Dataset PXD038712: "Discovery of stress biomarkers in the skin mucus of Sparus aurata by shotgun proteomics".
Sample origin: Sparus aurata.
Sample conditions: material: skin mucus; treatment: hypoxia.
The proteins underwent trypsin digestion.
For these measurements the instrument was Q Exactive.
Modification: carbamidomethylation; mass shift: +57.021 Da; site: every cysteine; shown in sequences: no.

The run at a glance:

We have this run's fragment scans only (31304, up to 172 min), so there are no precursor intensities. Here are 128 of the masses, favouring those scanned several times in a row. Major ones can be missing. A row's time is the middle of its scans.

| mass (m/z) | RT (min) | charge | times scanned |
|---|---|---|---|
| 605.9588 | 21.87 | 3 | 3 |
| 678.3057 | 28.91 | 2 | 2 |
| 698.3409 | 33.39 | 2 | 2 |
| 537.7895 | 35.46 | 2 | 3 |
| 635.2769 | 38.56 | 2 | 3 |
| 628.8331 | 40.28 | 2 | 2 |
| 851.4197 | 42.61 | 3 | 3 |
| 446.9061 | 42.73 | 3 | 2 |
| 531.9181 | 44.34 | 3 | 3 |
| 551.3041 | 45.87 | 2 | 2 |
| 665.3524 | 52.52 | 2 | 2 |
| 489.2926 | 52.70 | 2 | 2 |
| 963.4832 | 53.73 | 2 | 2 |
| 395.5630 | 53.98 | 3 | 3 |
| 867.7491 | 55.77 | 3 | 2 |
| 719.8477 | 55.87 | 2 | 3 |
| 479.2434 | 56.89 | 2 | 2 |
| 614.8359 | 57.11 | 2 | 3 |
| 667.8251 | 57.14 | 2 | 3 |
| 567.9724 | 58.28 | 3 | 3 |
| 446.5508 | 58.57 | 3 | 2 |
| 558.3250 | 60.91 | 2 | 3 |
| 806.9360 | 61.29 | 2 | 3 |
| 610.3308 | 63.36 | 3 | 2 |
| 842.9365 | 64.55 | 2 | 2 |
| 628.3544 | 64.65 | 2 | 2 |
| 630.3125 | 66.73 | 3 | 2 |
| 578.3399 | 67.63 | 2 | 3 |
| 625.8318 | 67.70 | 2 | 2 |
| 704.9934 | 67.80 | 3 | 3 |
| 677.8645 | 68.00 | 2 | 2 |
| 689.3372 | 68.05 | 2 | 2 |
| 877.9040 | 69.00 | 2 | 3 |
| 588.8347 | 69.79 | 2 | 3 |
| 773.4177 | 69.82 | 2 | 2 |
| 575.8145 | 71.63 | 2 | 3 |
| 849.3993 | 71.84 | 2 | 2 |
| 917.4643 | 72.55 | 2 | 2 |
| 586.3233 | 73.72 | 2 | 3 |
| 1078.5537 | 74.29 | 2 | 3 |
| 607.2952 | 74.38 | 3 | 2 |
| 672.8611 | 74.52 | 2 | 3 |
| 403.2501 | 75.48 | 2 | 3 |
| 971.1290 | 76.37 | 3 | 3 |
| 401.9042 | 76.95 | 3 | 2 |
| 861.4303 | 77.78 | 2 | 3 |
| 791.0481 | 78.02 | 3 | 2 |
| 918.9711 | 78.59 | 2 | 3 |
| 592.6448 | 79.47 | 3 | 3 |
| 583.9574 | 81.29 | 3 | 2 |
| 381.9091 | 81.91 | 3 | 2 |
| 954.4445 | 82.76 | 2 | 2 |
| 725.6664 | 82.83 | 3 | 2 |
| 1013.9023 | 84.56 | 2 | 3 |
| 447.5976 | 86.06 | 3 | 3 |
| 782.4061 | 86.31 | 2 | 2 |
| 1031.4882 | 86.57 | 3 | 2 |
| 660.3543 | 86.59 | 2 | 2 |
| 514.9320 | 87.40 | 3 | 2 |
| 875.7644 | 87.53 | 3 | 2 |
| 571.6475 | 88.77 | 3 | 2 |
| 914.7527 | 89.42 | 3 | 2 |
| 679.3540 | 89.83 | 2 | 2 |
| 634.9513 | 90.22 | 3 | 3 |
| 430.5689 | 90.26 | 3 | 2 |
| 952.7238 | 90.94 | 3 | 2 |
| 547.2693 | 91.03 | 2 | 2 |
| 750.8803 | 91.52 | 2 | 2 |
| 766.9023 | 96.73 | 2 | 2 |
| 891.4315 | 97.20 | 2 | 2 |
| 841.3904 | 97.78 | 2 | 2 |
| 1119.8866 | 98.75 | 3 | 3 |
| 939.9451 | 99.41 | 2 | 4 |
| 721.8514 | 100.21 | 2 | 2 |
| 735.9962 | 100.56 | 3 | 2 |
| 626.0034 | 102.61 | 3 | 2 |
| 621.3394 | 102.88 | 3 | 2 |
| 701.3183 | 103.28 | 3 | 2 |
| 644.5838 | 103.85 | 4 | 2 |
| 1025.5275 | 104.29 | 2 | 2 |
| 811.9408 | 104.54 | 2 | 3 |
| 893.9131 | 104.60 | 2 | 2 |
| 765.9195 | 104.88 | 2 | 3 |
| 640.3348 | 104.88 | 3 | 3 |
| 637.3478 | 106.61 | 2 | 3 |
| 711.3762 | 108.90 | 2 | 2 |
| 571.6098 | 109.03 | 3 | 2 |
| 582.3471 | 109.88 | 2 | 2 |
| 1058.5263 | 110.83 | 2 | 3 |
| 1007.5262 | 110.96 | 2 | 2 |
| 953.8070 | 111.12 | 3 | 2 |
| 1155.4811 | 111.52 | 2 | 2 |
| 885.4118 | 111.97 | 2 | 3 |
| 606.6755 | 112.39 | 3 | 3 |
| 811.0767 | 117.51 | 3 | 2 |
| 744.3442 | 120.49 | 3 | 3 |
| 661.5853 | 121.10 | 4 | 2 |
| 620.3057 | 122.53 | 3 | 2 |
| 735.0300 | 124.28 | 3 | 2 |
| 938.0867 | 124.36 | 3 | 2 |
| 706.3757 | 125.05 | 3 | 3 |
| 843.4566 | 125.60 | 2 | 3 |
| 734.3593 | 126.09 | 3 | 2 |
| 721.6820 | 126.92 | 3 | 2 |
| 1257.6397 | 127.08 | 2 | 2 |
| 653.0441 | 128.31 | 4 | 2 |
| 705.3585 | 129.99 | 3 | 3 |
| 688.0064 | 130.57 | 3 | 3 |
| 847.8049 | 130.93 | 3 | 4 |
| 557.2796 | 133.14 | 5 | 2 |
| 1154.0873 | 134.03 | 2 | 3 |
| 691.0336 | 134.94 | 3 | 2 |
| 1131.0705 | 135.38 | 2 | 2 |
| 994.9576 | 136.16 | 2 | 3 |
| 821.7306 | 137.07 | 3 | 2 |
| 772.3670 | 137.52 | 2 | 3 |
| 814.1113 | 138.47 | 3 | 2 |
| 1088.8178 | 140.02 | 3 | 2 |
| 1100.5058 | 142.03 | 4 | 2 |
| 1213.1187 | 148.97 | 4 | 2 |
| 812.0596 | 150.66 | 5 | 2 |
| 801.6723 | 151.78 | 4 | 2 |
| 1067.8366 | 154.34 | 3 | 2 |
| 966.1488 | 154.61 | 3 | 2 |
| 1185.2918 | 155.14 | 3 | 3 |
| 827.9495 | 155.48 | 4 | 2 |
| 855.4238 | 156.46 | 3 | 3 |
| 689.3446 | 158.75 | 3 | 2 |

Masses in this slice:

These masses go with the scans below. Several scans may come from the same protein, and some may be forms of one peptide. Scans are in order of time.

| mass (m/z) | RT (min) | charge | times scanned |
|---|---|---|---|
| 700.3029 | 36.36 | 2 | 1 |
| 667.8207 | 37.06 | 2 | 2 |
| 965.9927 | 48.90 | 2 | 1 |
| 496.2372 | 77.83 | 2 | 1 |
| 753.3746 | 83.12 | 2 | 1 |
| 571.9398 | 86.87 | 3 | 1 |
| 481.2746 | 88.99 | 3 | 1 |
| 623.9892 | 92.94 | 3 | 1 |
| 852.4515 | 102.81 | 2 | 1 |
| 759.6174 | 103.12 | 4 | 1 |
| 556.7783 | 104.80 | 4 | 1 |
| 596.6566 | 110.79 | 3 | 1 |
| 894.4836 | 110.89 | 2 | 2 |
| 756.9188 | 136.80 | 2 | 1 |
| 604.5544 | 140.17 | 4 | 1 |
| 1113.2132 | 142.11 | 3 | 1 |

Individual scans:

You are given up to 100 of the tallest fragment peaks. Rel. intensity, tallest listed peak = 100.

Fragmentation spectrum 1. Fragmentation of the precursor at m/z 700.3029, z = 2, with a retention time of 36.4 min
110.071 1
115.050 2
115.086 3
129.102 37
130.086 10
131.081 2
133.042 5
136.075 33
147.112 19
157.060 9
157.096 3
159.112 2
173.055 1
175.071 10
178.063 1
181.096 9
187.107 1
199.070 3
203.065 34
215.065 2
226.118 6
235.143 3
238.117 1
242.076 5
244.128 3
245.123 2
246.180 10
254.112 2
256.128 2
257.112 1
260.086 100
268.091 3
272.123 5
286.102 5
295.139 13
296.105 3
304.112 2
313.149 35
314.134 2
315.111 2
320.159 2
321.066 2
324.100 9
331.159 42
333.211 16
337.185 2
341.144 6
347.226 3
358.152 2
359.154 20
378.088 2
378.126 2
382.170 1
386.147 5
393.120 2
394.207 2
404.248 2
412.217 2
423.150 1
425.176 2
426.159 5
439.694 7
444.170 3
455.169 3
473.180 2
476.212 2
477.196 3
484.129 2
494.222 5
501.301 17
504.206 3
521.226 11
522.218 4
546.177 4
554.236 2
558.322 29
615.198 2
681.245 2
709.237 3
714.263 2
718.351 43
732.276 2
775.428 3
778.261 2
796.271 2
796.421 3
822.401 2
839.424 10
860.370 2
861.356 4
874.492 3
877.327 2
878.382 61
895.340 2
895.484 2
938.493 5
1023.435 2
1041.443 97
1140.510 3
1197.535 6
Ion assignments:
| m/z | ion |
|---|---|
| 147.112 | y1 +K |
| 246.180 | y2 +V |
| 333.211 | y3 +S |
| 404.248 | y4 +A |
| 501.301 | y5 +P |
| 558.322 | y6 +G |
| 718.351 | y7 +C |
| 878.382 | y8 +C |
| 439.694 | y8++ |
| 1041.443 | y9 +Y |
| 521.226 | y9++ |
| 1140.510 | y10 +V |
| 1197.535 | y11 +G |
| 203.065 | b2 +SD |
| 260.086 | b3 +G |
| 359.154 | b4 +V |
| 522.218 | b5 +Y |
| 129.102 | y1-H2O |
| 130.086 | y1-NH3 |
| 860.370 | y8-H2O |
| 861.356 | y8-NH3 |
| 1023.435 | y9-H2O |
| 242.076 | b3-H2O |
| 341.144 | b4-H2O |
| 504.206 | b5-H2O |
| 175.071 | a2 |
| 331.159 | a4 |
| 494.222 | a5 |
| 157.096 | internal-GV |
| 159.112 | internal-SV-CO |
| 173.055 | internal-DG |
| 187.107 | internal-SV |
| 226.118 | internal-GPA |
| 238.117 | internal-PAS-H2O |
| 256.128 | internal-PAS |
| 272.123 | internal-DGV |
| 296.105 | internal-YC-CO |
| 313.149 | internal-GPAS |
| 315.111 | internal-CGP |
| 320.159 | internal-GVY |
| 321.066 | internal-CC |
| 324.100 | internal-YC |
| 378.088 | internal-CCG |
| 386.147 | internal-CGPA |
| 484.129 | internal-YCC |
| 133.042 | imm C(cam) |
| 136.075 | imm Y |
Leading candidate: SDGVYCCGPASVK
Reliability: very strong
Alternative assignments: nothing close
Protein: Protein-glutamine gamma-glutamyltransferase 2 (A0A671URP0)

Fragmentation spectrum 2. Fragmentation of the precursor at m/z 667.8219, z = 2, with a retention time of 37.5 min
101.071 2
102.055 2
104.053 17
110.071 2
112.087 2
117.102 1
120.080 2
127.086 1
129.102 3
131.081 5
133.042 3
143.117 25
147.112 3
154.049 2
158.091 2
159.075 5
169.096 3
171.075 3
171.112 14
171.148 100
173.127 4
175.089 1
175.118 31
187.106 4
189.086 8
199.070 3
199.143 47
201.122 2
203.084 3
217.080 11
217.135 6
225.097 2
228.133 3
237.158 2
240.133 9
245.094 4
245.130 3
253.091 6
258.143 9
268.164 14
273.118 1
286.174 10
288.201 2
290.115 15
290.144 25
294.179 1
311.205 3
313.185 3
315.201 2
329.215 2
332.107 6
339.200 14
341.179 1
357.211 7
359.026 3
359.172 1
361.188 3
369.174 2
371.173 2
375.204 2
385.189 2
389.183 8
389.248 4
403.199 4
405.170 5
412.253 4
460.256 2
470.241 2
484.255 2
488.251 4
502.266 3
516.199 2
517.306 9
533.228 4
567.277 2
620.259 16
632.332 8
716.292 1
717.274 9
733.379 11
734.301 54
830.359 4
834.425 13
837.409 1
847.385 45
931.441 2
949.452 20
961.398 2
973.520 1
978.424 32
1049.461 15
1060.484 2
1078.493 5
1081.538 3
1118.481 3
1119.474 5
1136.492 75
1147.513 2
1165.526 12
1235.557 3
Ion assignments:
| m/z | ion |
|---|---|
| 175.118 | y1 +R |
| 290.144 | y2 +D |
| 405.170 | y3 +D |
| 533.228 | y4 +Q |
| 620.259 | y5 +S |
| 734.301 | y6 +N |
| 847.385 | y7 +I |
| 978.424 | y8 +M |
| 1049.461 | y9 +A |
| 1136.492 | y10 +S |
| 1235.557 | y11 +V |
| 199.143 | b2 +VV |
| 286.174 | b3 +S |
| 357.211 | b4 +A |
| 488.251 | b5 +M |
| 158.091 | y1-NH3 |
| 273.118 | y2-NH3 |
| 516.199 | y4-NH3 |
| 716.292 | y6-H2O |
| 717.274 | y6-NH3 |
| 830.359 | y7-NH3 |
| 961.398 | y8-NH3 |
| 1118.481 | y10-H2O |
| 1119.474 | y10-NH3 |
| 268.164 | b3-H2O |
| 339.200 | b4-H2O |
| 470.241 | b5-H2O |
| 171.148 | a2 |
| 329.215 | a4 |
| 460.256 | a5 |
| 131.081 | internal-SA-CO |
| 159.075 | internal-SA |
| 169.096 | internal-VS-H2O |
| 175.089 | internal-AM-CO |
| 187.106 | internal-VS |
| 203.084 | internal-AM |
| 217.135 | internal-MI-CO |
| 228.133 | internal-IN |
| 240.133 | internal-VSA-H2O |
| 245.130 | internal-MI |
| 258.143 | internal-VSA |
| 290.115 | internal-SAM |
| 359.172 | internal-MIN |
| 389.183 | internal-VSAM |
| 403.199 | internal-SAMI |
| 101.071 | imm Q |
| 104.053 | imm M |
| 112.087 | imm R-NH3 |
Leading candidate: VVSAMINSQDDR
Reliability: very strong
Alternative assignments: nothing close
Protein: Protein-glutamine gamma-glutamyltransferase 2 (A0A671URP0)

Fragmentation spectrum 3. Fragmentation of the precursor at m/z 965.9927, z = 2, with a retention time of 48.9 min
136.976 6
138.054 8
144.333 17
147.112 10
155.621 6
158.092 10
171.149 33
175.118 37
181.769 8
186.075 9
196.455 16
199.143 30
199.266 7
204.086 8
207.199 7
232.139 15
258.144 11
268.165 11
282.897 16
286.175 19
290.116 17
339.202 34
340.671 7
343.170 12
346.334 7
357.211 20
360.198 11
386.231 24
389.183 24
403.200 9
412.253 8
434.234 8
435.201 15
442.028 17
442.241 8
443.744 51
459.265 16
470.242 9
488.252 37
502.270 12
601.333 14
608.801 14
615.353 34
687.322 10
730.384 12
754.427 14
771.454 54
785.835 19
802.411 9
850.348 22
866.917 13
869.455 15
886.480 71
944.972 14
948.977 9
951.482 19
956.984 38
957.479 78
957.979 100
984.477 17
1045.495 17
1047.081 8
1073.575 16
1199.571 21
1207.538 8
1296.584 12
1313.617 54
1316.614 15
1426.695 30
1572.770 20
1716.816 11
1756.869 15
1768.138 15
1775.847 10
Against scan 2, this peptide measures about 596.34 Da heavier. The peaks in common include that scan's b2, b3, b4, b5 and y1. Shifted by that mass: scan 2's y2 to 886.480 (y8 here).
Ion assignments:
| m/z | ion |
|---|---|
| 175.118 | y1 +R |
| 232.139 | y2 +G |
| 360.198 | y3 +Q |
| 459.265 | y4 +V |
| 615.353 | y6 +GV |
| 771.454 | y7 +R |
| 886.480 | y8 +D |
| 608.801 | y11++ +SQD |
| 866.917 | y16++ |
| 199.143 | b2 +VV |
| 286.175 | b3 +S |
| 357.211 | b4 +A |
| 488.252 | b5 +M |
| 601.333 | b6 +I |
| 802.411 | b8 +NS |
| 1045.495 | b10 +QD |
| 1316.614 | b12 +DR |
| 687.322 | b13++ +G |
| 1756.869 | b17 |
| 158.092 | y1-NH3 |
| 343.170 | y3-NH3 |
| 442.241 | y4-NH3 |
| 754.427 | y7-NH3 |
| 869.455 | y8-NH3 |
| 984.477 | y9-NH3 |
| 1199.571 | y11-NH3 |
| 1313.617 | y12-NH3 |
| 1426.695 | y13-NH3 |
| 268.165 | b3-H2O |
| 339.202 | b4-H2O |
| 470.242 | b5-H2O |
| 171.149 | a2 |
| 956.984 | parent-H2O++ |
| 957.479 | parent-NH3++ |
| 258.144 | internal-VSA |
| 290.116 | internal-SAM |
| 389.183 | internal-VSAM |
| 403.200 | internal-SAMI |
| 957.979 | parent-NH3++ iso1 |
Leading candidate: VVSAMINSQDDRGVVQGR
Reliability: very strong
Alternative assignments: nothing close
Protein: Protein-glutamine gamma-glutamyltransferase 2 (A0A671URP0)

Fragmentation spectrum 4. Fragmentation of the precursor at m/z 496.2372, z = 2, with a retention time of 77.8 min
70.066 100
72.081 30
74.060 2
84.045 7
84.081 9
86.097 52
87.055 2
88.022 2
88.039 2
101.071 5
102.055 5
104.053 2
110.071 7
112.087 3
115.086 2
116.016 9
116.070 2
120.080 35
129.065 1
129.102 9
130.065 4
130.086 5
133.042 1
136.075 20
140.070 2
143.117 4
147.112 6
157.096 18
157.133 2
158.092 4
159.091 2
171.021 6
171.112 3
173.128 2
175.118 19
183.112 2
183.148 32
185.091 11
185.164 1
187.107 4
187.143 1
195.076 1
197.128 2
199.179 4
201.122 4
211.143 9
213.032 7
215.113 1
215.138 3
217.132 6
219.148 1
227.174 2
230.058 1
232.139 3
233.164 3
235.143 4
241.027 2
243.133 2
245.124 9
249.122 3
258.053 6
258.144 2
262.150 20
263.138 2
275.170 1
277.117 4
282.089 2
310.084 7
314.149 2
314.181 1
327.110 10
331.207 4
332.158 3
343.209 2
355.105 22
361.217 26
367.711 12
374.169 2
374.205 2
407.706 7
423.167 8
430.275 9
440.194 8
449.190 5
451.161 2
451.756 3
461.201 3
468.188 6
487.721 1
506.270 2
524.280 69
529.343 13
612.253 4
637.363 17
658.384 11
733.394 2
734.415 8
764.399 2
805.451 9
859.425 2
Ion assignments:
| m/z | ion |
|---|---|
| 175.118 | y1 +R |
| 262.150 | y2 +S |
| 361.217 | y3 +V |
| 524.280 | y4 +Y |
| 637.363 | y5 +I |
| 734.415 | y6 +P |
| 367.711 | y6++ |
| 258.053 | b2 +CN(-nh3) |
| 355.105 | b3 +P |
| 468.188 | b4 +I |
| 158.092 | y1-NH3 |
| 245.124 | y2-NH3 |
| 343.209 | y3-H2O |
| 506.270 | y4-H2O |
| 407.706 | y7-NH3++ |
| 241.027 | b2-NH3 |
| 451.161 | b4-NH3 |
| 133.042 | a1 |
| 230.058 | a2 |
| 327.110 | a3 |
| 440.194 | a4 |
| 487.721 | parent-NH3++ |
| 183.148 | internal-PI-CO |
| 187.107 | internal-VS |
| 195.076 | internal-N(-nh3)P |
| 211.143 | internal-PI |
| 235.143 | internal-YV-CO |
| 263.138 | internal-YV |
| 374.205 | internal-PIY |
| 70.066 | imm P |
| 72.081 | imm V |
| 86.097 | imm L/I |
| 112.087 | imm R-NH3 |
| 136.075 | imm Y |
Leading candidate: CN(-nh3)PIYVSR
Reliability: strong
Alternative assignments: nothing close
Protein: Protein-glutamine gamma-glutamyltransferase 2 (A0A671URP0)

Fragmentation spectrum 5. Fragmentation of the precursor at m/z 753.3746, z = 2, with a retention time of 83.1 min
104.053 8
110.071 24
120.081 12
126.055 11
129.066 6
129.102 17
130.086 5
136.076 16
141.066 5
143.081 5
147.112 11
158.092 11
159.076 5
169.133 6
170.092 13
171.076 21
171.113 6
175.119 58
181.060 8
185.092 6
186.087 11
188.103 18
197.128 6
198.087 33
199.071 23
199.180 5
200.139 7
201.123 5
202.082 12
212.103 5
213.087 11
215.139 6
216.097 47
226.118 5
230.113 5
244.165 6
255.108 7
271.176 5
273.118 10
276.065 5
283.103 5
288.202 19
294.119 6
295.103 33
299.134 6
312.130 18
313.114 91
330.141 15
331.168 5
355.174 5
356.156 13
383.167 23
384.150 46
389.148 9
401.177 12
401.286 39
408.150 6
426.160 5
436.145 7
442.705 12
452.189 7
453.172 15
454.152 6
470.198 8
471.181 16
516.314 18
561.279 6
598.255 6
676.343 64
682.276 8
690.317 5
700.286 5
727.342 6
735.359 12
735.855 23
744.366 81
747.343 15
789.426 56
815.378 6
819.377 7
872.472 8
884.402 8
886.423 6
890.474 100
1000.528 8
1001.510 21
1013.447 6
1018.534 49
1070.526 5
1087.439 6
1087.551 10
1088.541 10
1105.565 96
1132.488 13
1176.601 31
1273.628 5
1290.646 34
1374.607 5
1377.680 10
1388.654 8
Ion assignments:
| m/z | ion |
|---|---|
| 175.119 | y1 +R |
| 288.202 | y2 +I |
| 401.286 | y3 +I |
| 516.314 | y4 +D |
| 676.343 | y5 +C |
| 789.426 | y6 +L |
| 890.474 | y7 +T |
| 1018.534 | y8 +Q |
| 1105.565 | y9 +S |
| 1176.601 | y10 +A |
| 1290.646 | y11 +N |
| 1377.680 | y12 +S |
| 216.097 | b2 +QS |
| 330.141 | b3 +N |
| 401.177 | b4 +A |
| 158.092 | y1-NH3 |
| 271.176 | y2-NH3 |
| 872.472 | y7-H2O |
| 1000.528 | y8-H2O |
| 1001.510 | y8-NH3 |
| 1087.551 | y9-H2O |
| 1088.541 | y9-NH3 |
| 1273.628 | y11-NH3 |
| 198.087 | b2-H2O |
| 199.071 | b2-NH3 |
| 312.130 | b3-H2O |
| 313.114 | b3-NH3 |
| 383.167 | b4-H2O |
| 384.150 | b4-NH3 |
| 470.198 | b5-H2O |
| 471.181 | b5-NH3 |
| 598.255 | b6-H2O |
| 700.286 | b7-NH3 |
| 1087.439 | b10-H2O |
| 188.103 | a2 |
| 744.366 | parent-H2O++ |
| 141.066 | internal-AS-H2O |
| 159.076 | internal-AS |
| 186.087 | internal-NA |
| 197.128 | internal-TL-H2O |
| 202.082 | internal-SN |
| 212.103 | internal-QT-H2O |
| 215.139 | internal-TL |
| 230.113 | internal-QT |
| 255.108 | internal-SNA-H2O |
| 273.118 | internal-SNA |
| 276.065 | internal-CD |
| 389.148 | internal-LCD |
Leading candidate: QSNASQTLCDIIR
Reliability: very strong
Alternative assignments: nothing close
Protein: Protein phosphatase 6, regulatory subunit 2a (PPP6R2, A0A671Y9Z8)

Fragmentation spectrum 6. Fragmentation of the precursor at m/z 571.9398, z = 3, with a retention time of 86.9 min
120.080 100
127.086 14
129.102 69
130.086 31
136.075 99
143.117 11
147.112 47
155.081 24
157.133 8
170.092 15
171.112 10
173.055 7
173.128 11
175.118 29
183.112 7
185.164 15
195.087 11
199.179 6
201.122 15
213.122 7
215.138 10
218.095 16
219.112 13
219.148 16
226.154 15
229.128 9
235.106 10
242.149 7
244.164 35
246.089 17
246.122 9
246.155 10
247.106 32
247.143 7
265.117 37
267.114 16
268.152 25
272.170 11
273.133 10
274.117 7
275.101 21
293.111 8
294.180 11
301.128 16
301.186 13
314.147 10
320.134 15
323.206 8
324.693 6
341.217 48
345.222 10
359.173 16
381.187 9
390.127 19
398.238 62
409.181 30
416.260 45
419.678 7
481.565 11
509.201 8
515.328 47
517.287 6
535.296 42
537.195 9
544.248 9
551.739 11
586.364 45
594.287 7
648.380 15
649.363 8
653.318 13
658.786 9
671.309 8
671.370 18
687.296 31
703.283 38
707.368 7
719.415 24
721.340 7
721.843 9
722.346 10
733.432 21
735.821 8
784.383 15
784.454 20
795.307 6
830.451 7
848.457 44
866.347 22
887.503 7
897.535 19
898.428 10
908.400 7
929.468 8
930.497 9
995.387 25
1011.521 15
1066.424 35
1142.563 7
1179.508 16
Ion assignments:
| m/z | ion |
|---|---|
| 147.112 | y1 +K |
| 244.164 | y2 +P |
| 341.217 | y3 +P |
| 171.112 | y3++ |
| 398.238 | y4 +G |
| 535.296 | y5 +H |
| 268.152 | y5++ |
| 648.380 | y6 +L |
| 324.693 | y6++ |
| 719.415 | y7 +A |
| 848.457 | y8 +E |
| 1011.521 | y9 +Y |
| 1142.563 | y10 +M |
| 653.318 | y11++ +Y |
| 721.843 | y12++ +H |
| 481.565 | y12+++ |
| 173.055 | b2 +DG |
| 409.181 | b4 +VH |
| 703.283 | b6 +YM |
| 866.347 | b7 +Y |
| 995.387 | b8 +E |
| 1066.424 | b9 +A |
| 1179.508 | b10 +L |
| 658.786 | b11++ +H |
| 687.296 | b12++ +G |
| 735.821 | b13++ +P |
| 129.102 | y1-H2O |
| 130.086 | y1-NH3 |
| 226.154 | y2-H2O |
| 323.206 | y3-H2O |
| 830.451 | y8-H2O |
| 381.187 | a4 |
| 127.086 | internal-GP-CO |
| 155.081 | internal-GP |
| 195.087 | internal-HG |
| 265.117 | internal-YE-CO |
| 273.133 | internal-HY-CO |
| 275.101 | internal-YE-H2O |
| 293.111 | internal-YE |
| 301.128 | internal-HY |
| 136.075 | imm Y |
| 722.346 | y12++ iso1 |
Leading candidate: DGVHYMYEALHGPPK
Reliability: very strong
Alternative assignments: nothing close
Protein: Adenylosuccinate synthetase isozyme 2 (ADSS2, A0A671YIF1)

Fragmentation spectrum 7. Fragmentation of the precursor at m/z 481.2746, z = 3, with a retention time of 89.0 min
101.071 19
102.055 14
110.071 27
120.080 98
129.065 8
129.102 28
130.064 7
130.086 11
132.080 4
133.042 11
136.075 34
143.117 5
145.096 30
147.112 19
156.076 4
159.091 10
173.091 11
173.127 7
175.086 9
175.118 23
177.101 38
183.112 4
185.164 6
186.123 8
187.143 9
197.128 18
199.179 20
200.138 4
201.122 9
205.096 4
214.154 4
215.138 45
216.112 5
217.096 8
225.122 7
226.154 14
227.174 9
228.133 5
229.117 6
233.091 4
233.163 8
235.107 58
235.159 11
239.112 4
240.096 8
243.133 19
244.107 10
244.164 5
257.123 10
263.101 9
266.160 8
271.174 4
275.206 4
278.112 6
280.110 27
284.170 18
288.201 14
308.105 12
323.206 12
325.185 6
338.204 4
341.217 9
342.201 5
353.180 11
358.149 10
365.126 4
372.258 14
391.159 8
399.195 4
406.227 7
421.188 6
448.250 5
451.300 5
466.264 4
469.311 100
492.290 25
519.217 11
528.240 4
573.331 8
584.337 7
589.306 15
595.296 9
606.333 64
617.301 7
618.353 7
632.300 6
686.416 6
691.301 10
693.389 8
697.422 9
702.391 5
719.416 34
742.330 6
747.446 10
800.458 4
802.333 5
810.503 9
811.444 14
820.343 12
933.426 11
Ion assignments:
| m/z | ion |
|---|---|
| 147.112 | y1 +K |
| 275.206 | y2 +K |
| 372.258 | y3 +P |
| 469.311 | y4 +P |
| 235.159 | y4++ |
| 584.337 | y5 +D |
| 697.422 | y6 +L |
| 810.503 | y7 +L |
| 263.101 | b2 +DF |
| 391.159 | b3 +Q |
| 519.217 | b4 +Q |
| 632.300 | b5 +I |
| 129.102 | y1-H2O |
| 130.086 | y1-NH3 |
| 451.300 | y4-H2O |
| 235.107 | a2 |
| 323.206 | internal-PPK |
| 342.201 | internal-LLD |
| 101.071 | imm Q |
| 120.080 | imm F |
Leading candidate: DFQQILLDPPKK
Reliability: very strong
Alternative assignments: nothing close
Protein: Protein phosphatase 6, regulatory subunit 2a (PPP6R2, A0A671Y9Z8)
Probable co-eluting peptide: GFCFLEYEDHK (3+, m/z 482.21): b2 205.096, y2 284.170, b3 365.126, y3 399.195, y4 528.240, y5 691.301, y6 820.343, y7 933.426

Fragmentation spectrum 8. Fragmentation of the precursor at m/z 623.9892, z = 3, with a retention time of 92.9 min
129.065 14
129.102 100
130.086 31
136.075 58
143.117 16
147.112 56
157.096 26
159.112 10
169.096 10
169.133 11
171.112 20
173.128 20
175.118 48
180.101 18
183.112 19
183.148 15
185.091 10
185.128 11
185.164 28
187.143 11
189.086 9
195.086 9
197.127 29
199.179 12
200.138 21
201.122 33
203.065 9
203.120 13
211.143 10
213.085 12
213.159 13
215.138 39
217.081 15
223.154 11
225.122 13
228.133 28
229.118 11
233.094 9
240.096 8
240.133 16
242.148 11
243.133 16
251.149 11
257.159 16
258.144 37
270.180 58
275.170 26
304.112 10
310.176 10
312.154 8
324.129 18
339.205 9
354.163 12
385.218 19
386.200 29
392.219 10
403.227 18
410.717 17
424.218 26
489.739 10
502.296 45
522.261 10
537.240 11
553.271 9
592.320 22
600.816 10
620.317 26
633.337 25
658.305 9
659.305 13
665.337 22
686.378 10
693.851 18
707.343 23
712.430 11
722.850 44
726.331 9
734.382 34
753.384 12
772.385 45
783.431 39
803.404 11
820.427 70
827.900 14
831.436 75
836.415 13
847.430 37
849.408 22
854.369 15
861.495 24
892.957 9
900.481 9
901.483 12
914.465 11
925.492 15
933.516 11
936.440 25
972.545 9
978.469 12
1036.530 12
Ion assignments:
| m/z | ion |
|---|---|
| 147.112 | y1 +K |
| 275.170 | y2 +Q |
| 403.227 | y3 +Q |
| 502.296 | y4 +V |
| 633.337 | y5 +M |
| 734.382 | y6 +T |
| 849.408 | y7 +D |
| 936.440 | y8 +S |
| 171.112 | b2 +LG |
| 592.320 | b6 |
| 820.427 | b8 +LD |
| 410.717 | b8++ |
| 933.516 | b9 +L |
| 129.102 | y1-H2O |
| 130.086 | y1-NH3 |
| 257.159 | y2-H2O |
| 258.144 | y2-NH3 |
| 385.218 | y3-H2O |
| 386.200 | y3-NH3 |
| 803.404 | b8-NH3 |
| 143.117 | a2 |
| 228.133 | internal-GLG |
| 304.112 | internal-SDT |
Leading candidate: LGLGHNLDLSDTMVQQK at M+1
Reliability: very strong
Alternative assignments: nothing close
Protein: protein kinase C (PKN2, A0A671XPI9)

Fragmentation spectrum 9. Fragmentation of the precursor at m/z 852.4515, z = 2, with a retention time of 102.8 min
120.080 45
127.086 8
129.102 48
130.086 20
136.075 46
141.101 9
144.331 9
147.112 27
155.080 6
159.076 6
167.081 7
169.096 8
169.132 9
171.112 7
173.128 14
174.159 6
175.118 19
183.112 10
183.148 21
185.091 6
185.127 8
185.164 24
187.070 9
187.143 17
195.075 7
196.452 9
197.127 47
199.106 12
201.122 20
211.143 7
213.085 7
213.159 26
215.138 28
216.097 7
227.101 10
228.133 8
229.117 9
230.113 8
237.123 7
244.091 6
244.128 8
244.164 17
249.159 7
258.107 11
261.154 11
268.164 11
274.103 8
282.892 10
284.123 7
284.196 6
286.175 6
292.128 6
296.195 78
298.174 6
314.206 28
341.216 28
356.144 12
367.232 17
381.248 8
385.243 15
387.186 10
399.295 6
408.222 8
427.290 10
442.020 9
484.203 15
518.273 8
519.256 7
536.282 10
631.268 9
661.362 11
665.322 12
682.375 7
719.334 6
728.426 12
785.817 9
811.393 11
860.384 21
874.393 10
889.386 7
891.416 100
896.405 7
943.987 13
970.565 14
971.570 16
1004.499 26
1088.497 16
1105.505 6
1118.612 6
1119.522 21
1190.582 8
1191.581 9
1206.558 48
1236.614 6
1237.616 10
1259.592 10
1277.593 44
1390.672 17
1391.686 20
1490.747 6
Ion assignments:
| m/z | ion |
|---|---|
| 147.112 | y1 +K |
| 261.154 | y2 +N |
| 408.222 | y3 +F |
| 536.282 | y4 +Q |
| 665.322 | y5 +E |
| 891.416 | y7 +PE |
| 1004.499 | y8 +L |
| 1119.522 | y9 +D |
| 1206.558 | y10 +S |
| 1277.593 | y11 +A |
| 1390.672 | y12 +L |
| 215.138 | b2 +LT |
| 314.206 | b3 +V |
| 427.290 | b4 +L |
| 129.102 | y1-H2O |
| 130.086 | y1-NH3 |
| 244.128 | y2-NH3 |
| 518.273 | y4-H2O |
| 519.256 | y4-NH3 |
| 874.393 | y7-NH3 |
| 1259.592 | y11-H2O |
| 197.127 | b2-H2O |
| 296.195 | b3-H2O |
| 682.375 | b7-H2O |
| 187.143 | a2 |
| 399.295 | a4 |
| 159.076 | internal-AS |
| 173.128 | internal-TV-CO |
| 183.112 | internal-TV-H2O |
| 183.148 | internal-LP-CO |
| 185.127 | internal-LA |
| 185.164 | internal-VL-CO |
| 199.106 | internal-PE-CO |
| 201.122 | internal-TV |
| 211.143 | internal-LP |
| 213.159 | internal-VL |
| 227.101 | internal-PE |
| 229.117 | internal-DL |
| 230.113 | internal-EQ-CO |
| 258.107 | internal-EQ |
| 274.103 | internal-ASD |
| 284.196 | internal-VLA |
| 356.144 | internal-PEE |
| 385.243 | internal-TVLA |
| 387.186 | internal-LASD |
| 484.203 | internal-PEEQ |
| 631.268 | internal-PEEQF |
| 120.080 | imm F |
| 1391.686 | y12 iso1 |
Leading candidate: LTVLASDLPEEQFNK
Reliability: strong
Alternative assignments: nothing close
Protein: Nuclear pore complex protein Nup133 (NUP133, A0A671TRN4)

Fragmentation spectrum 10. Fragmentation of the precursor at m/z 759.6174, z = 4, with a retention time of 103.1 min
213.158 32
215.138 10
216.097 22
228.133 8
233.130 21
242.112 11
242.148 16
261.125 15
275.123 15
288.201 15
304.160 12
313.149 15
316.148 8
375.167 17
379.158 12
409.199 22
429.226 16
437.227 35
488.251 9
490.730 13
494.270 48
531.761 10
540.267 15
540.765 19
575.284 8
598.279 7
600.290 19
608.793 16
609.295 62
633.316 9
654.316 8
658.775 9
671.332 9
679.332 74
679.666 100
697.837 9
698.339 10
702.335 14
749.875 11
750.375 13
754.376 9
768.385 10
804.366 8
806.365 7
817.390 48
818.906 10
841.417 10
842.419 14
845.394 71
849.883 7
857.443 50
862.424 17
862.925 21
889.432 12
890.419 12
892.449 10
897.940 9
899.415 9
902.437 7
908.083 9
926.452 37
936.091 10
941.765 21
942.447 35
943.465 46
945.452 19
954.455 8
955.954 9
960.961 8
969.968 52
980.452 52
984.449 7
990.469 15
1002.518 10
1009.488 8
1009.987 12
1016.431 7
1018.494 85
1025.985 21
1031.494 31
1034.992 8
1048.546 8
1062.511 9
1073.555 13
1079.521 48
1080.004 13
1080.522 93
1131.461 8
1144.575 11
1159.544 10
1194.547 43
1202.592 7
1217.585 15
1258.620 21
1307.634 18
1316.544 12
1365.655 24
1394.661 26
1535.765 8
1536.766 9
Ion assignments:
| m/z | ion |
|---|---|
| 494.270 | y4 |
| 609.295 | y5 +D |
| 817.390 | y7 +HA |
| 409.199 | y7++ |
| 980.452 | y8 +Y |
| 490.730 | y8++ |
| 1079.521 | y9 +V |
| 540.267 | y9++ |
| 1194.547 | y10 +D |
| 1307.634 | y11 +I |
| 654.316 | y11++ |
| 1394.661 | y12 +S |
| 697.837 | y12++ |
| 754.376 | y13++ +L |
| 1080.004 | y19++ |
| 908.083 | y24+++ |
| 941.765 | y25+++ +T |
| 213.158 | b2 +VI |
| 945.452 | y17-NH3++ |
| 702.335 | b6-NH3 |
| 316.148 | internal-SID |
| 379.158 | internal-TNY |
| 540.765 | y9++ iso1 |
| 698.339 | y12++ iso1 |
Leading candidate: VITNYQSAHDVDANLSIDVYHADYGVR
Reliability: very strong
Alternative assignments: nothing close
Protein: Protein-glutamine gamma-glutamyltransferase 2 (A0A671URP0)

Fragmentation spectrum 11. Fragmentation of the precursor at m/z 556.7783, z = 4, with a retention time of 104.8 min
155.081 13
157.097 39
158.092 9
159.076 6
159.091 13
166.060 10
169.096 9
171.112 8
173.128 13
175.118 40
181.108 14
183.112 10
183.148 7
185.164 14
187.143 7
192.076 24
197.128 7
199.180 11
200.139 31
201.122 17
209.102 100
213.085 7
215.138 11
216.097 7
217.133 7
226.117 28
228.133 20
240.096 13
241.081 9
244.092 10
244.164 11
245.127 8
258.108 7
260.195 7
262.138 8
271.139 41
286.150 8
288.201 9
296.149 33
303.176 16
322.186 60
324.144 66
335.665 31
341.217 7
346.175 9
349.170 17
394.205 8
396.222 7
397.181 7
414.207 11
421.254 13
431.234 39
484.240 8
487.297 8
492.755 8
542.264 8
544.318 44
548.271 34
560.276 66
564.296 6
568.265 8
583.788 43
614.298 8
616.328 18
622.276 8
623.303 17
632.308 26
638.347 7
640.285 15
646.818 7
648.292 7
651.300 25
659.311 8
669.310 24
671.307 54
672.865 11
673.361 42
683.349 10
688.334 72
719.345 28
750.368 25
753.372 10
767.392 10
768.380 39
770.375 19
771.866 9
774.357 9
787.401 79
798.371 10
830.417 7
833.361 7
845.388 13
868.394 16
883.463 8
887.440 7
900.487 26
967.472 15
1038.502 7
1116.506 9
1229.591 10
Ion assignments:
| m/z | ion |
|---|---|
| 175.118 | y1 +R |
| 303.176 | y2 +Q |
| 431.234 | y3 +Q |
| 560.276 | y4 +E |
| 688.334 | y5 +Q |
| 787.401 | y6 +V |
| 394.205 | y6++ |
| 209.102 | b2 +AH |
| 322.186 | b3 +I |
| 421.254 | b4 +V |
| 683.349 | b6 +FD |
| 830.417 | b7 +F |
| 967.472 | b8 +H |
| 484.240 | b8++ |
| 548.271 | b9++ +Q |
| 583.788 | b10++ +A |
| 719.345 | b13++ +VDG |
| 158.092 | y1-NH3 |
| 286.150 | y2-NH3 |
| 414.207 | y3-NH3 |
| 542.264 | y4-H2O |
| 671.307 | y5-NH3 |
| 335.665 | y5-H2O++ |
| 770.375 | y6-NH3 |
| 181.108 | a2 |
| 157.097 | internal-GV |
| 171.112 | internal-AV |
| 200.139 | internal-VQ-CO |
| 228.133 | internal-VQ |
| 240.096 | internal-QE-H2O |
| 258.108 | internal-QE |
Leading candidate: AHIVFDFHQAVDGVQEQQR
Reliability: very strong
Alternative assignments: nothing close
Protein: Adenylosuccinate synthetase isozyme 2 (ADSS2, A0A671YIF1)
Probable co-eluting peptide: HWPFTVINEGSRPK (3+, m/z 556.63): y2 244.164, b2 324.144, y4 487.297, y5 544.318, b4 568.265, b5 669.310, y6 673.361, b6 768.380, y8 900.487

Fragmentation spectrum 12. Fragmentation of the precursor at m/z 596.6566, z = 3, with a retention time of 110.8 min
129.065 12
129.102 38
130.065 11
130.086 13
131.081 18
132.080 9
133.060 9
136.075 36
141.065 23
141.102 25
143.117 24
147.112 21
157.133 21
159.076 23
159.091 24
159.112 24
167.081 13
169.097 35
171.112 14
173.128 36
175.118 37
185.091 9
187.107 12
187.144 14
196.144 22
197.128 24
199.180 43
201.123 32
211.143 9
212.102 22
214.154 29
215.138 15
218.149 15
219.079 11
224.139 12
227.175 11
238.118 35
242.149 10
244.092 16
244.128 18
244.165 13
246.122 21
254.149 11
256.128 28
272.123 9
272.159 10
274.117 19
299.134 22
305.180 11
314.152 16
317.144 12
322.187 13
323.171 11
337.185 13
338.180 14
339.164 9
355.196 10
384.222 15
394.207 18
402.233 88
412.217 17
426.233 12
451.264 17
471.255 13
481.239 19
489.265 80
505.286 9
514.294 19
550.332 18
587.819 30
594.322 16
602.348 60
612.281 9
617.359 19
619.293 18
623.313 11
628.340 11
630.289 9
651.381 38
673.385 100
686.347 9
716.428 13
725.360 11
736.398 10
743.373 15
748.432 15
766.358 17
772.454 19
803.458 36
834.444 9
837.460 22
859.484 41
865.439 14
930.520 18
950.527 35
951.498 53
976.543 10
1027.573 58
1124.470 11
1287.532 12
Ion assignments:
| m/z | ion |
|---|---|
| 147.112 | y1 +K |
| 218.149 | y2 +A |
| 305.180 | y3 +S |
| 402.233 | y4 +P |
| 489.265 | y5 +S |
| 602.348 | y6 +I |
| 673.385 | y7 +A |
| 772.454 | y8 +V |
| 859.484 | y9 +S |
| 930.520 | y10 +A |
| 1027.573 | y11 +P |
| 514.294 | y11++ |
| 159.076 | b2 +GT |
| 317.144 | b4 +AS |
| 129.102 | y1-H2O |
| 130.086 | y1-NH3 |
| 201.123 | y2-NH3 |
| 384.222 | y4-H2O |
| 471.255 | y5-H2O |
| 505.286 | y11-H2O++ |
| 141.065 | b2-H2O |
| 212.102 | b3-H2O |
| 299.134 | b4-H2O |
| 412.217 | b5-H2O |
| 630.289 | b7-H2O |
| 743.373 | b8-H2O |
| 131.081 | a2 |
| 238.118 | internal-PAS-H2O |
| 254.149 | internal-ASI-H2O |
| 256.128 | internal-PAS |
| 272.123 | internal-SPS |
| 272.159 | internal-ASI |
| 355.196 | internal-PASV |
| 426.233 | internal-PASVA |
Leading candidate: GTASIMSIPASVAISPSAK
Reliability: very strong
Alternative assignments: nothing close
Protein: Protein-glutamine gamma-glutamyltransferase 2 (A0A671URP0)
Probable co-eluting peptide: QINWTVLYR (2+, m/z 596.83): y1 175.118, b2 242.149, y2 338.180, y3 451.264, y4 550.332, y5 651.381, y6 837.460, y7 951.498

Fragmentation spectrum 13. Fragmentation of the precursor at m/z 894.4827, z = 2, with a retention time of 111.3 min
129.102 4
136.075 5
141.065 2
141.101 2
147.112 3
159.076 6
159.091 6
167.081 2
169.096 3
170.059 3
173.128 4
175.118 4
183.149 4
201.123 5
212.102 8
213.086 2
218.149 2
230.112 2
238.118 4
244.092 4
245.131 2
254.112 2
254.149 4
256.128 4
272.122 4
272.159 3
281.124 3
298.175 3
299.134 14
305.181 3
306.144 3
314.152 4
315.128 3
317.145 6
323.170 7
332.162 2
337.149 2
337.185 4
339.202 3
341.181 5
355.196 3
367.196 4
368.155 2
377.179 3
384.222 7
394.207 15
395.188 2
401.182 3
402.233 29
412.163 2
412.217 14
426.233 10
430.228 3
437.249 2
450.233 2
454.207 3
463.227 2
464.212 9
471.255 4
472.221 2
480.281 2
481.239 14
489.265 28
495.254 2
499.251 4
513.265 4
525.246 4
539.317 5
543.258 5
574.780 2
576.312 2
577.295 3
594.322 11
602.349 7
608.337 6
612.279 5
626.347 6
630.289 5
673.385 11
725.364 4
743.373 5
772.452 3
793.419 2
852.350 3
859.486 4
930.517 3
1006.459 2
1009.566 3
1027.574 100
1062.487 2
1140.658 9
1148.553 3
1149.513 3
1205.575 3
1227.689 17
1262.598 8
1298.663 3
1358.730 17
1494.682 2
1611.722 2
The same neutral mass as scan 12, in a different charge state and at about the same time. Recurring here: scan 12's y4, y5, y6, y7, y8, y9, y10 and y11.
Ion assignments:
| m/z | ion |
|---|---|
| 147.112 | y1 +K |
| 218.149 | y2 +A |
| 305.181 | y3 +S |
| 402.233 | y4 +P |
| 489.265 | y5 +S |
| 602.349 | y6 +I |
| 673.385 | y7 +A |
| 772.452 | y8 +V |
| 859.486 | y9 +S |
| 930.517 | y10 +A |
| 1027.574 | y11 +P |
| 1140.658 | y12 +I |
| 1227.689 | y13 +S |
| 1358.730 | y14 +M |
| 159.076 | b2 +GT |
| 230.112 | b3 +A |
| 317.145 | b4 +S |
| 430.228 | b5 +I |
| 129.102 | y1-H2O |
| 201.123 | y2-NH3 |
| 384.222 | y4-H2O |
| 471.255 | y5-H2O |
| 1009.566 | y11-H2O |
| 141.065 | b2-H2O |
| 212.102 | b3-H2O |
| 299.134 | b4-H2O |
| 412.217 | b5-H2O |
| 543.258 | b6-H2O |
| 630.289 | b7-H2O |
| 743.373 | b8-H2O |
| 141.101 | internal-PA-CO |
| 169.096 | internal-PA |
| 238.118 | internal-PAS-H2O |
| 245.131 | internal-IM |
| 254.112 | internal-SPS-H2O |
| 254.149 | internal-ASI-H2O |
| 256.128 | internal-PAS |
| 272.122 | internal-SPS |
| 272.159 | internal-ASI |
| 298.175 | internal-SIP |
| 314.152 | internal-SIM-H2O |
| 332.162 | internal-SIM |
| 355.196 | internal-PASV |
| 426.233 | internal-PASVA |
| 539.317 | internal-PASVAI |
Leading candidate: GTASIMSIPASVAISPSAK
Reliability: very strong
Alternative assignments: nothing close
Protein: Protein-glutamine gamma-glutamyltransferase 2 (A0A671URP0)

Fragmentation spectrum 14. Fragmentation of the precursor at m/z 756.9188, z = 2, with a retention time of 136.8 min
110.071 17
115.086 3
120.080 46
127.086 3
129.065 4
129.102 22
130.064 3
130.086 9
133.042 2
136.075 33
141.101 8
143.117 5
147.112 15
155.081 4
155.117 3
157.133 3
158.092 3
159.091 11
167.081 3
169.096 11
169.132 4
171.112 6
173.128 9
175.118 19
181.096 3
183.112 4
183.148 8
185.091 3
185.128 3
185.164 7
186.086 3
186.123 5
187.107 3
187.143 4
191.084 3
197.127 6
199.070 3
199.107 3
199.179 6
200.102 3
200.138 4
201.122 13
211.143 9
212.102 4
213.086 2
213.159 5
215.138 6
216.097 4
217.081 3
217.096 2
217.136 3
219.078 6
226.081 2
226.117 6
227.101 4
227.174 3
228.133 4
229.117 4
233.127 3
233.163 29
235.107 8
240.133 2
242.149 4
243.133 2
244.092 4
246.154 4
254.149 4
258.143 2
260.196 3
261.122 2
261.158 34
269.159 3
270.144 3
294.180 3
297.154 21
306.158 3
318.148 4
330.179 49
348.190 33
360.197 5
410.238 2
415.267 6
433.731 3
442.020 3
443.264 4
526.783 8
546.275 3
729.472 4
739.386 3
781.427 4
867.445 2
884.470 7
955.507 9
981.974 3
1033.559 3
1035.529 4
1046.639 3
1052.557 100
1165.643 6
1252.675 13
Ion assignments:
| m/z | ion |
|---|---|
| 175.118 | y1 +R |
| 246.154 | y2 +A |
| 360.197 | y3 +N |
| 546.275 | y4 +W |
| 884.470 | y7 +QPL |
| 955.507 | y8 +A |
| 1052.557 | y9 +P |
| 526.783 | y9++ |
| 1165.643 | y10 +L |
| 1252.675 | y11 +S |
| 261.158 | b2 +LF |
| 348.190 | b3 +S |
| 158.092 | y1-NH3 |
| 739.386 | y6-NH3 |
| 867.445 | y7-NH3 |
| 1035.529 | y9-NH3 |
| 330.179 | b3-H2O |
| 443.264 | b4-H2O |
| 233.163 | a2 |
| 141.101 | internal-PA-CO |
| 169.096 | internal-PA |
| 173.128 | internal-SL-CO |
| 183.112 | internal-SL-H2O |
| 183.148 | internal-LP-CO |
| 186.086 | internal-NA |
| 200.102 | internal-AQ |
| 201.122 | internal-SL |
| 211.143 | internal-LP |
| 217.096 | internal-FS-H2O |
| 226.117 | internal-QP |
| 235.107 | internal-FS |
| 297.154 | internal-PAQ |
| 410.238 | internal-LPAQ |
| 120.080 | imm F |
| 159.091 | imm W |
Leading candidate: LFSLPAQPLWNAR
Reliability: very strong
Alternative assignments: nothing close
Protein: RAD21 cohesin complex component a (RAD21, A0A671X6B4)

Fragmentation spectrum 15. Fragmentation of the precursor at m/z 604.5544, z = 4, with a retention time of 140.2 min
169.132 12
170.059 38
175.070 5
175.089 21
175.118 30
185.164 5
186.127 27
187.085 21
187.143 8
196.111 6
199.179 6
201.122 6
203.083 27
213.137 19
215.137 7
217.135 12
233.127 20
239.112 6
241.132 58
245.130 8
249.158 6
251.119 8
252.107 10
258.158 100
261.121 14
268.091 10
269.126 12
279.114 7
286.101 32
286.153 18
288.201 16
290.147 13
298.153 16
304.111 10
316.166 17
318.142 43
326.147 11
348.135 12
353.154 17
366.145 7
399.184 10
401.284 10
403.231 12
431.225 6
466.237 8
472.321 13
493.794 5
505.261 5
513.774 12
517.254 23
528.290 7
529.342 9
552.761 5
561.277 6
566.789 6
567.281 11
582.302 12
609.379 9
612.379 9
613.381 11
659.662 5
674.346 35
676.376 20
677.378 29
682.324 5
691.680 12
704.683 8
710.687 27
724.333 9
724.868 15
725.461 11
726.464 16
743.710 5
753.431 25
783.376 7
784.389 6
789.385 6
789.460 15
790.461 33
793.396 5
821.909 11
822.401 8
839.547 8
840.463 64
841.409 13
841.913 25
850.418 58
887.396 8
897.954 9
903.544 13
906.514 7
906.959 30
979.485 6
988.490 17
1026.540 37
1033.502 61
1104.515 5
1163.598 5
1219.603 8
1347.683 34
Ion assignments:
| m/z | ion |
|---|---|
| 175.118 | y1 +R |
| 288.201 | y2 +L |
| 401.284 | y3 +I |
| 472.321 | y4 +A |
| 609.379 | y5 +H |
| 753.431 | y7 +GS |
| 840.463 | y8 +S |
| 1026.540 | y9 +W |
| 513.774 | y9++ |
| 1163.598 | y10 +H |
| 582.302 | y10++ |
| 1347.683 | y12 +PS |
| 674.346 | y12++ |
| 724.868 | y13++ +T |
| 793.396 | y14++ +H |
| 821.909 | y15++ +G |
| 850.418 | y16++ +G |
| 567.281 | y16+++ |
| 906.959 | y17++ +I |
| 988.490 | y18++ +Y |
| 691.680 | y19+++ +P |
| 710.687 | y20+++ +G |
| 743.710 | y21+++ +V |
| 286.153 | b2 +WV |
| 505.261 | y9-NH3++ |
| 784.389 | y14-H2O++ |
| 841.409 | y16-H2O++ |
| 897.954 | y17-H2O++ |
| 979.485 | y18-H2O++ |
| 258.158 | a2 |
| 233.127 | internal-PY-CO |
| 239.112 | internal-HT |
| 252.107 | internal-GGH |
| 261.121 | internal-PY |
| 318.142 | internal-GPY |
| 353.154 | internal-GGHT |
| 431.225 | internal-GPYI |
| 841.913 | y16-H2O++ iso1 |
Leading candidate: WVGPYIGGHTPSHWSGSHAILR
Reliability: strong
Alternative assignments: nothing close
Protein: Protein-glutamine gamma-glutamyltransferase 2 (A0A671URP0)

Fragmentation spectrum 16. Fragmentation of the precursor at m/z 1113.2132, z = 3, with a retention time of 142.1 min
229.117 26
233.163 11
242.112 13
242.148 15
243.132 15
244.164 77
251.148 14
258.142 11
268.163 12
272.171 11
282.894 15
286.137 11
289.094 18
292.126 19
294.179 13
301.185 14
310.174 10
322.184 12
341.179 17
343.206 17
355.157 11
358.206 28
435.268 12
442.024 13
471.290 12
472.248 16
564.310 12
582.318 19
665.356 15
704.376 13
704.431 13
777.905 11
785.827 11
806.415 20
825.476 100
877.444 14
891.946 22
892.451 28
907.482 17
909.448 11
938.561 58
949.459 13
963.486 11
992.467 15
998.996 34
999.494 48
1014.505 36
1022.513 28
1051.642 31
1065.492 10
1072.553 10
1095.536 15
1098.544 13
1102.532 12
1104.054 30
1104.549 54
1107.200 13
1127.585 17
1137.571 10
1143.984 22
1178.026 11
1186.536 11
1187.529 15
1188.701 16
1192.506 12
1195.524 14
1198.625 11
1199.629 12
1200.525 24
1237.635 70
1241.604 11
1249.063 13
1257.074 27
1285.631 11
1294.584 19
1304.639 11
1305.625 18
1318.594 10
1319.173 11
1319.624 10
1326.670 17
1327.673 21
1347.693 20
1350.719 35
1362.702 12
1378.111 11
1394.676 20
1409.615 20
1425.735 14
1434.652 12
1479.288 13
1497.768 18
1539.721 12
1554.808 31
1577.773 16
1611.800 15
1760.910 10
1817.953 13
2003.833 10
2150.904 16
Ion assignments:
| m/z | ion |
|---|---|
| 244.164 | y2 +PK |
| 358.206 | y3 +N |
| 471.290 | y4 +I |
| 825.476 | y8 |
| 938.561 | y9 +L |
| 1051.642 | y10 +L |
| 1188.701 | y11 +H |
| 1022.513 | y18++ |
| 289.094 | b2 +CQ |
| 1195.524 | b12 |
| 1294.584 | b13 +V |
| 1409.615 | b14 +D |
| 1143.984 | b21++ |
| 1200.525 | b22++ +L |
| 1257.074 | b23++ +L |
| 341.179 | y3-NH3 |
| 1107.200 | parent-H2O+++ |
| 242.112 | internal-PSG |
| 258.142 | internal-SGI |
| 582.318 | internal-PSGIIN |
Leading candidate: CQGGNNAGHTVVVDSVEYDFHLLPSGIINPK
Reliability: strong
Alternative assignments: nothing close
Protein: Adenylosuccinate synthetase isozyme 2 (ADSS2, A0A671YIF1)

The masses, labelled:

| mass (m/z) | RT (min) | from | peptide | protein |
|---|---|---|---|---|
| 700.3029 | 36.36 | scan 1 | SDGVYCCGPASVK | Protein-glutamine gamma-glutamyltransferase 2 (A0A671URP0) |
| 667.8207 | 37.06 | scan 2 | VVSAMINSQDDR | Protein-glutamine gamma-glutamyltransferase 2 (A0A671URP0) |
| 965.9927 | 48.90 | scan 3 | VVSAMINSQDDRGVVQGR | Protein-glutamine gamma-glutamyltransferase 2 (A0A671URP0) |
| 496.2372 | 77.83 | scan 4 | CN(-nh3)PIYVSR | Protein-glutamine gamma-glutamyltransferase 2 (A0A671URP0) |
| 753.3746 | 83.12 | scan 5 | QSNASQTLCDIIR | PPP6R2 |
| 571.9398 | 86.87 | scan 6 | DGVHYMYEALHGPPK | ADSS2 |
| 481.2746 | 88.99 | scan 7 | DFQQILLDPPKK | PPP6R2 |
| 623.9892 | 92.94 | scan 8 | LGLGHNLDLSDTMVQQK at M+1 | PKN2 |
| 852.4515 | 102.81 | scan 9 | LTVLASDLPEEQFNK | NUP133 |
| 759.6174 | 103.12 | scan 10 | VITNYQSAHDVDANLSIDVYHADYGVR | Protein-glutamine gamma-glutamyltransferase 2 (A0A671URP0) |
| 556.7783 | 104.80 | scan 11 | AHIVFDFHQAVDGVQEQQR | ADSS2 |
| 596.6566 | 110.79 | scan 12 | GTASIMSIPASVAISPSAK | Protein-glutamine gamma-glutamyltransferase 2 (A0A671URP0) |
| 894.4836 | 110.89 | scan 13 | GTASIMSIPASVAISPSAK | Protein-glutamine gamma-glutamyltransferase 2 (A0A671URP0) |
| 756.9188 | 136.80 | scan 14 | LFSLPAQPLWNAR | RAD21 |
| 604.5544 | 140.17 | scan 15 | WVGPYIGGHTPSHWSGSHAILR | Protein-glutamine gamma-glutamyltransferase 2 (A0A671URP0) |
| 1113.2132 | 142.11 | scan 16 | CQGGNNAGHTVVVDSVEYDFHLLPSGIINPK | ADSS2 |

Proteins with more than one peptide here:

- Scans 1, 2, 3, 4, 10, 12, 13 and 15: 7 peptides of Protein-glutamine gamma-glutamyltransferase 2 (A0A671URP0). These scans cover residues 73-91, 220-267, 302-328 and 372-384 of its 460 residues.
- Scans 5 and 7: 2 peptides of Protein phosphatase 6, regulatory subunit 2a (PPP6R2, A0A671Y9Z8). These scans cover residues 208-220 and 314-325 of its 893 residues.
- Scans 6, 11 and 16: 3 peptides of Adenylosuccinate synthetase isozyme 2 (ADSS2, A0A671YIF1). These scans cover residues 107-137, 180-198 and 280-294 of its 503 residues.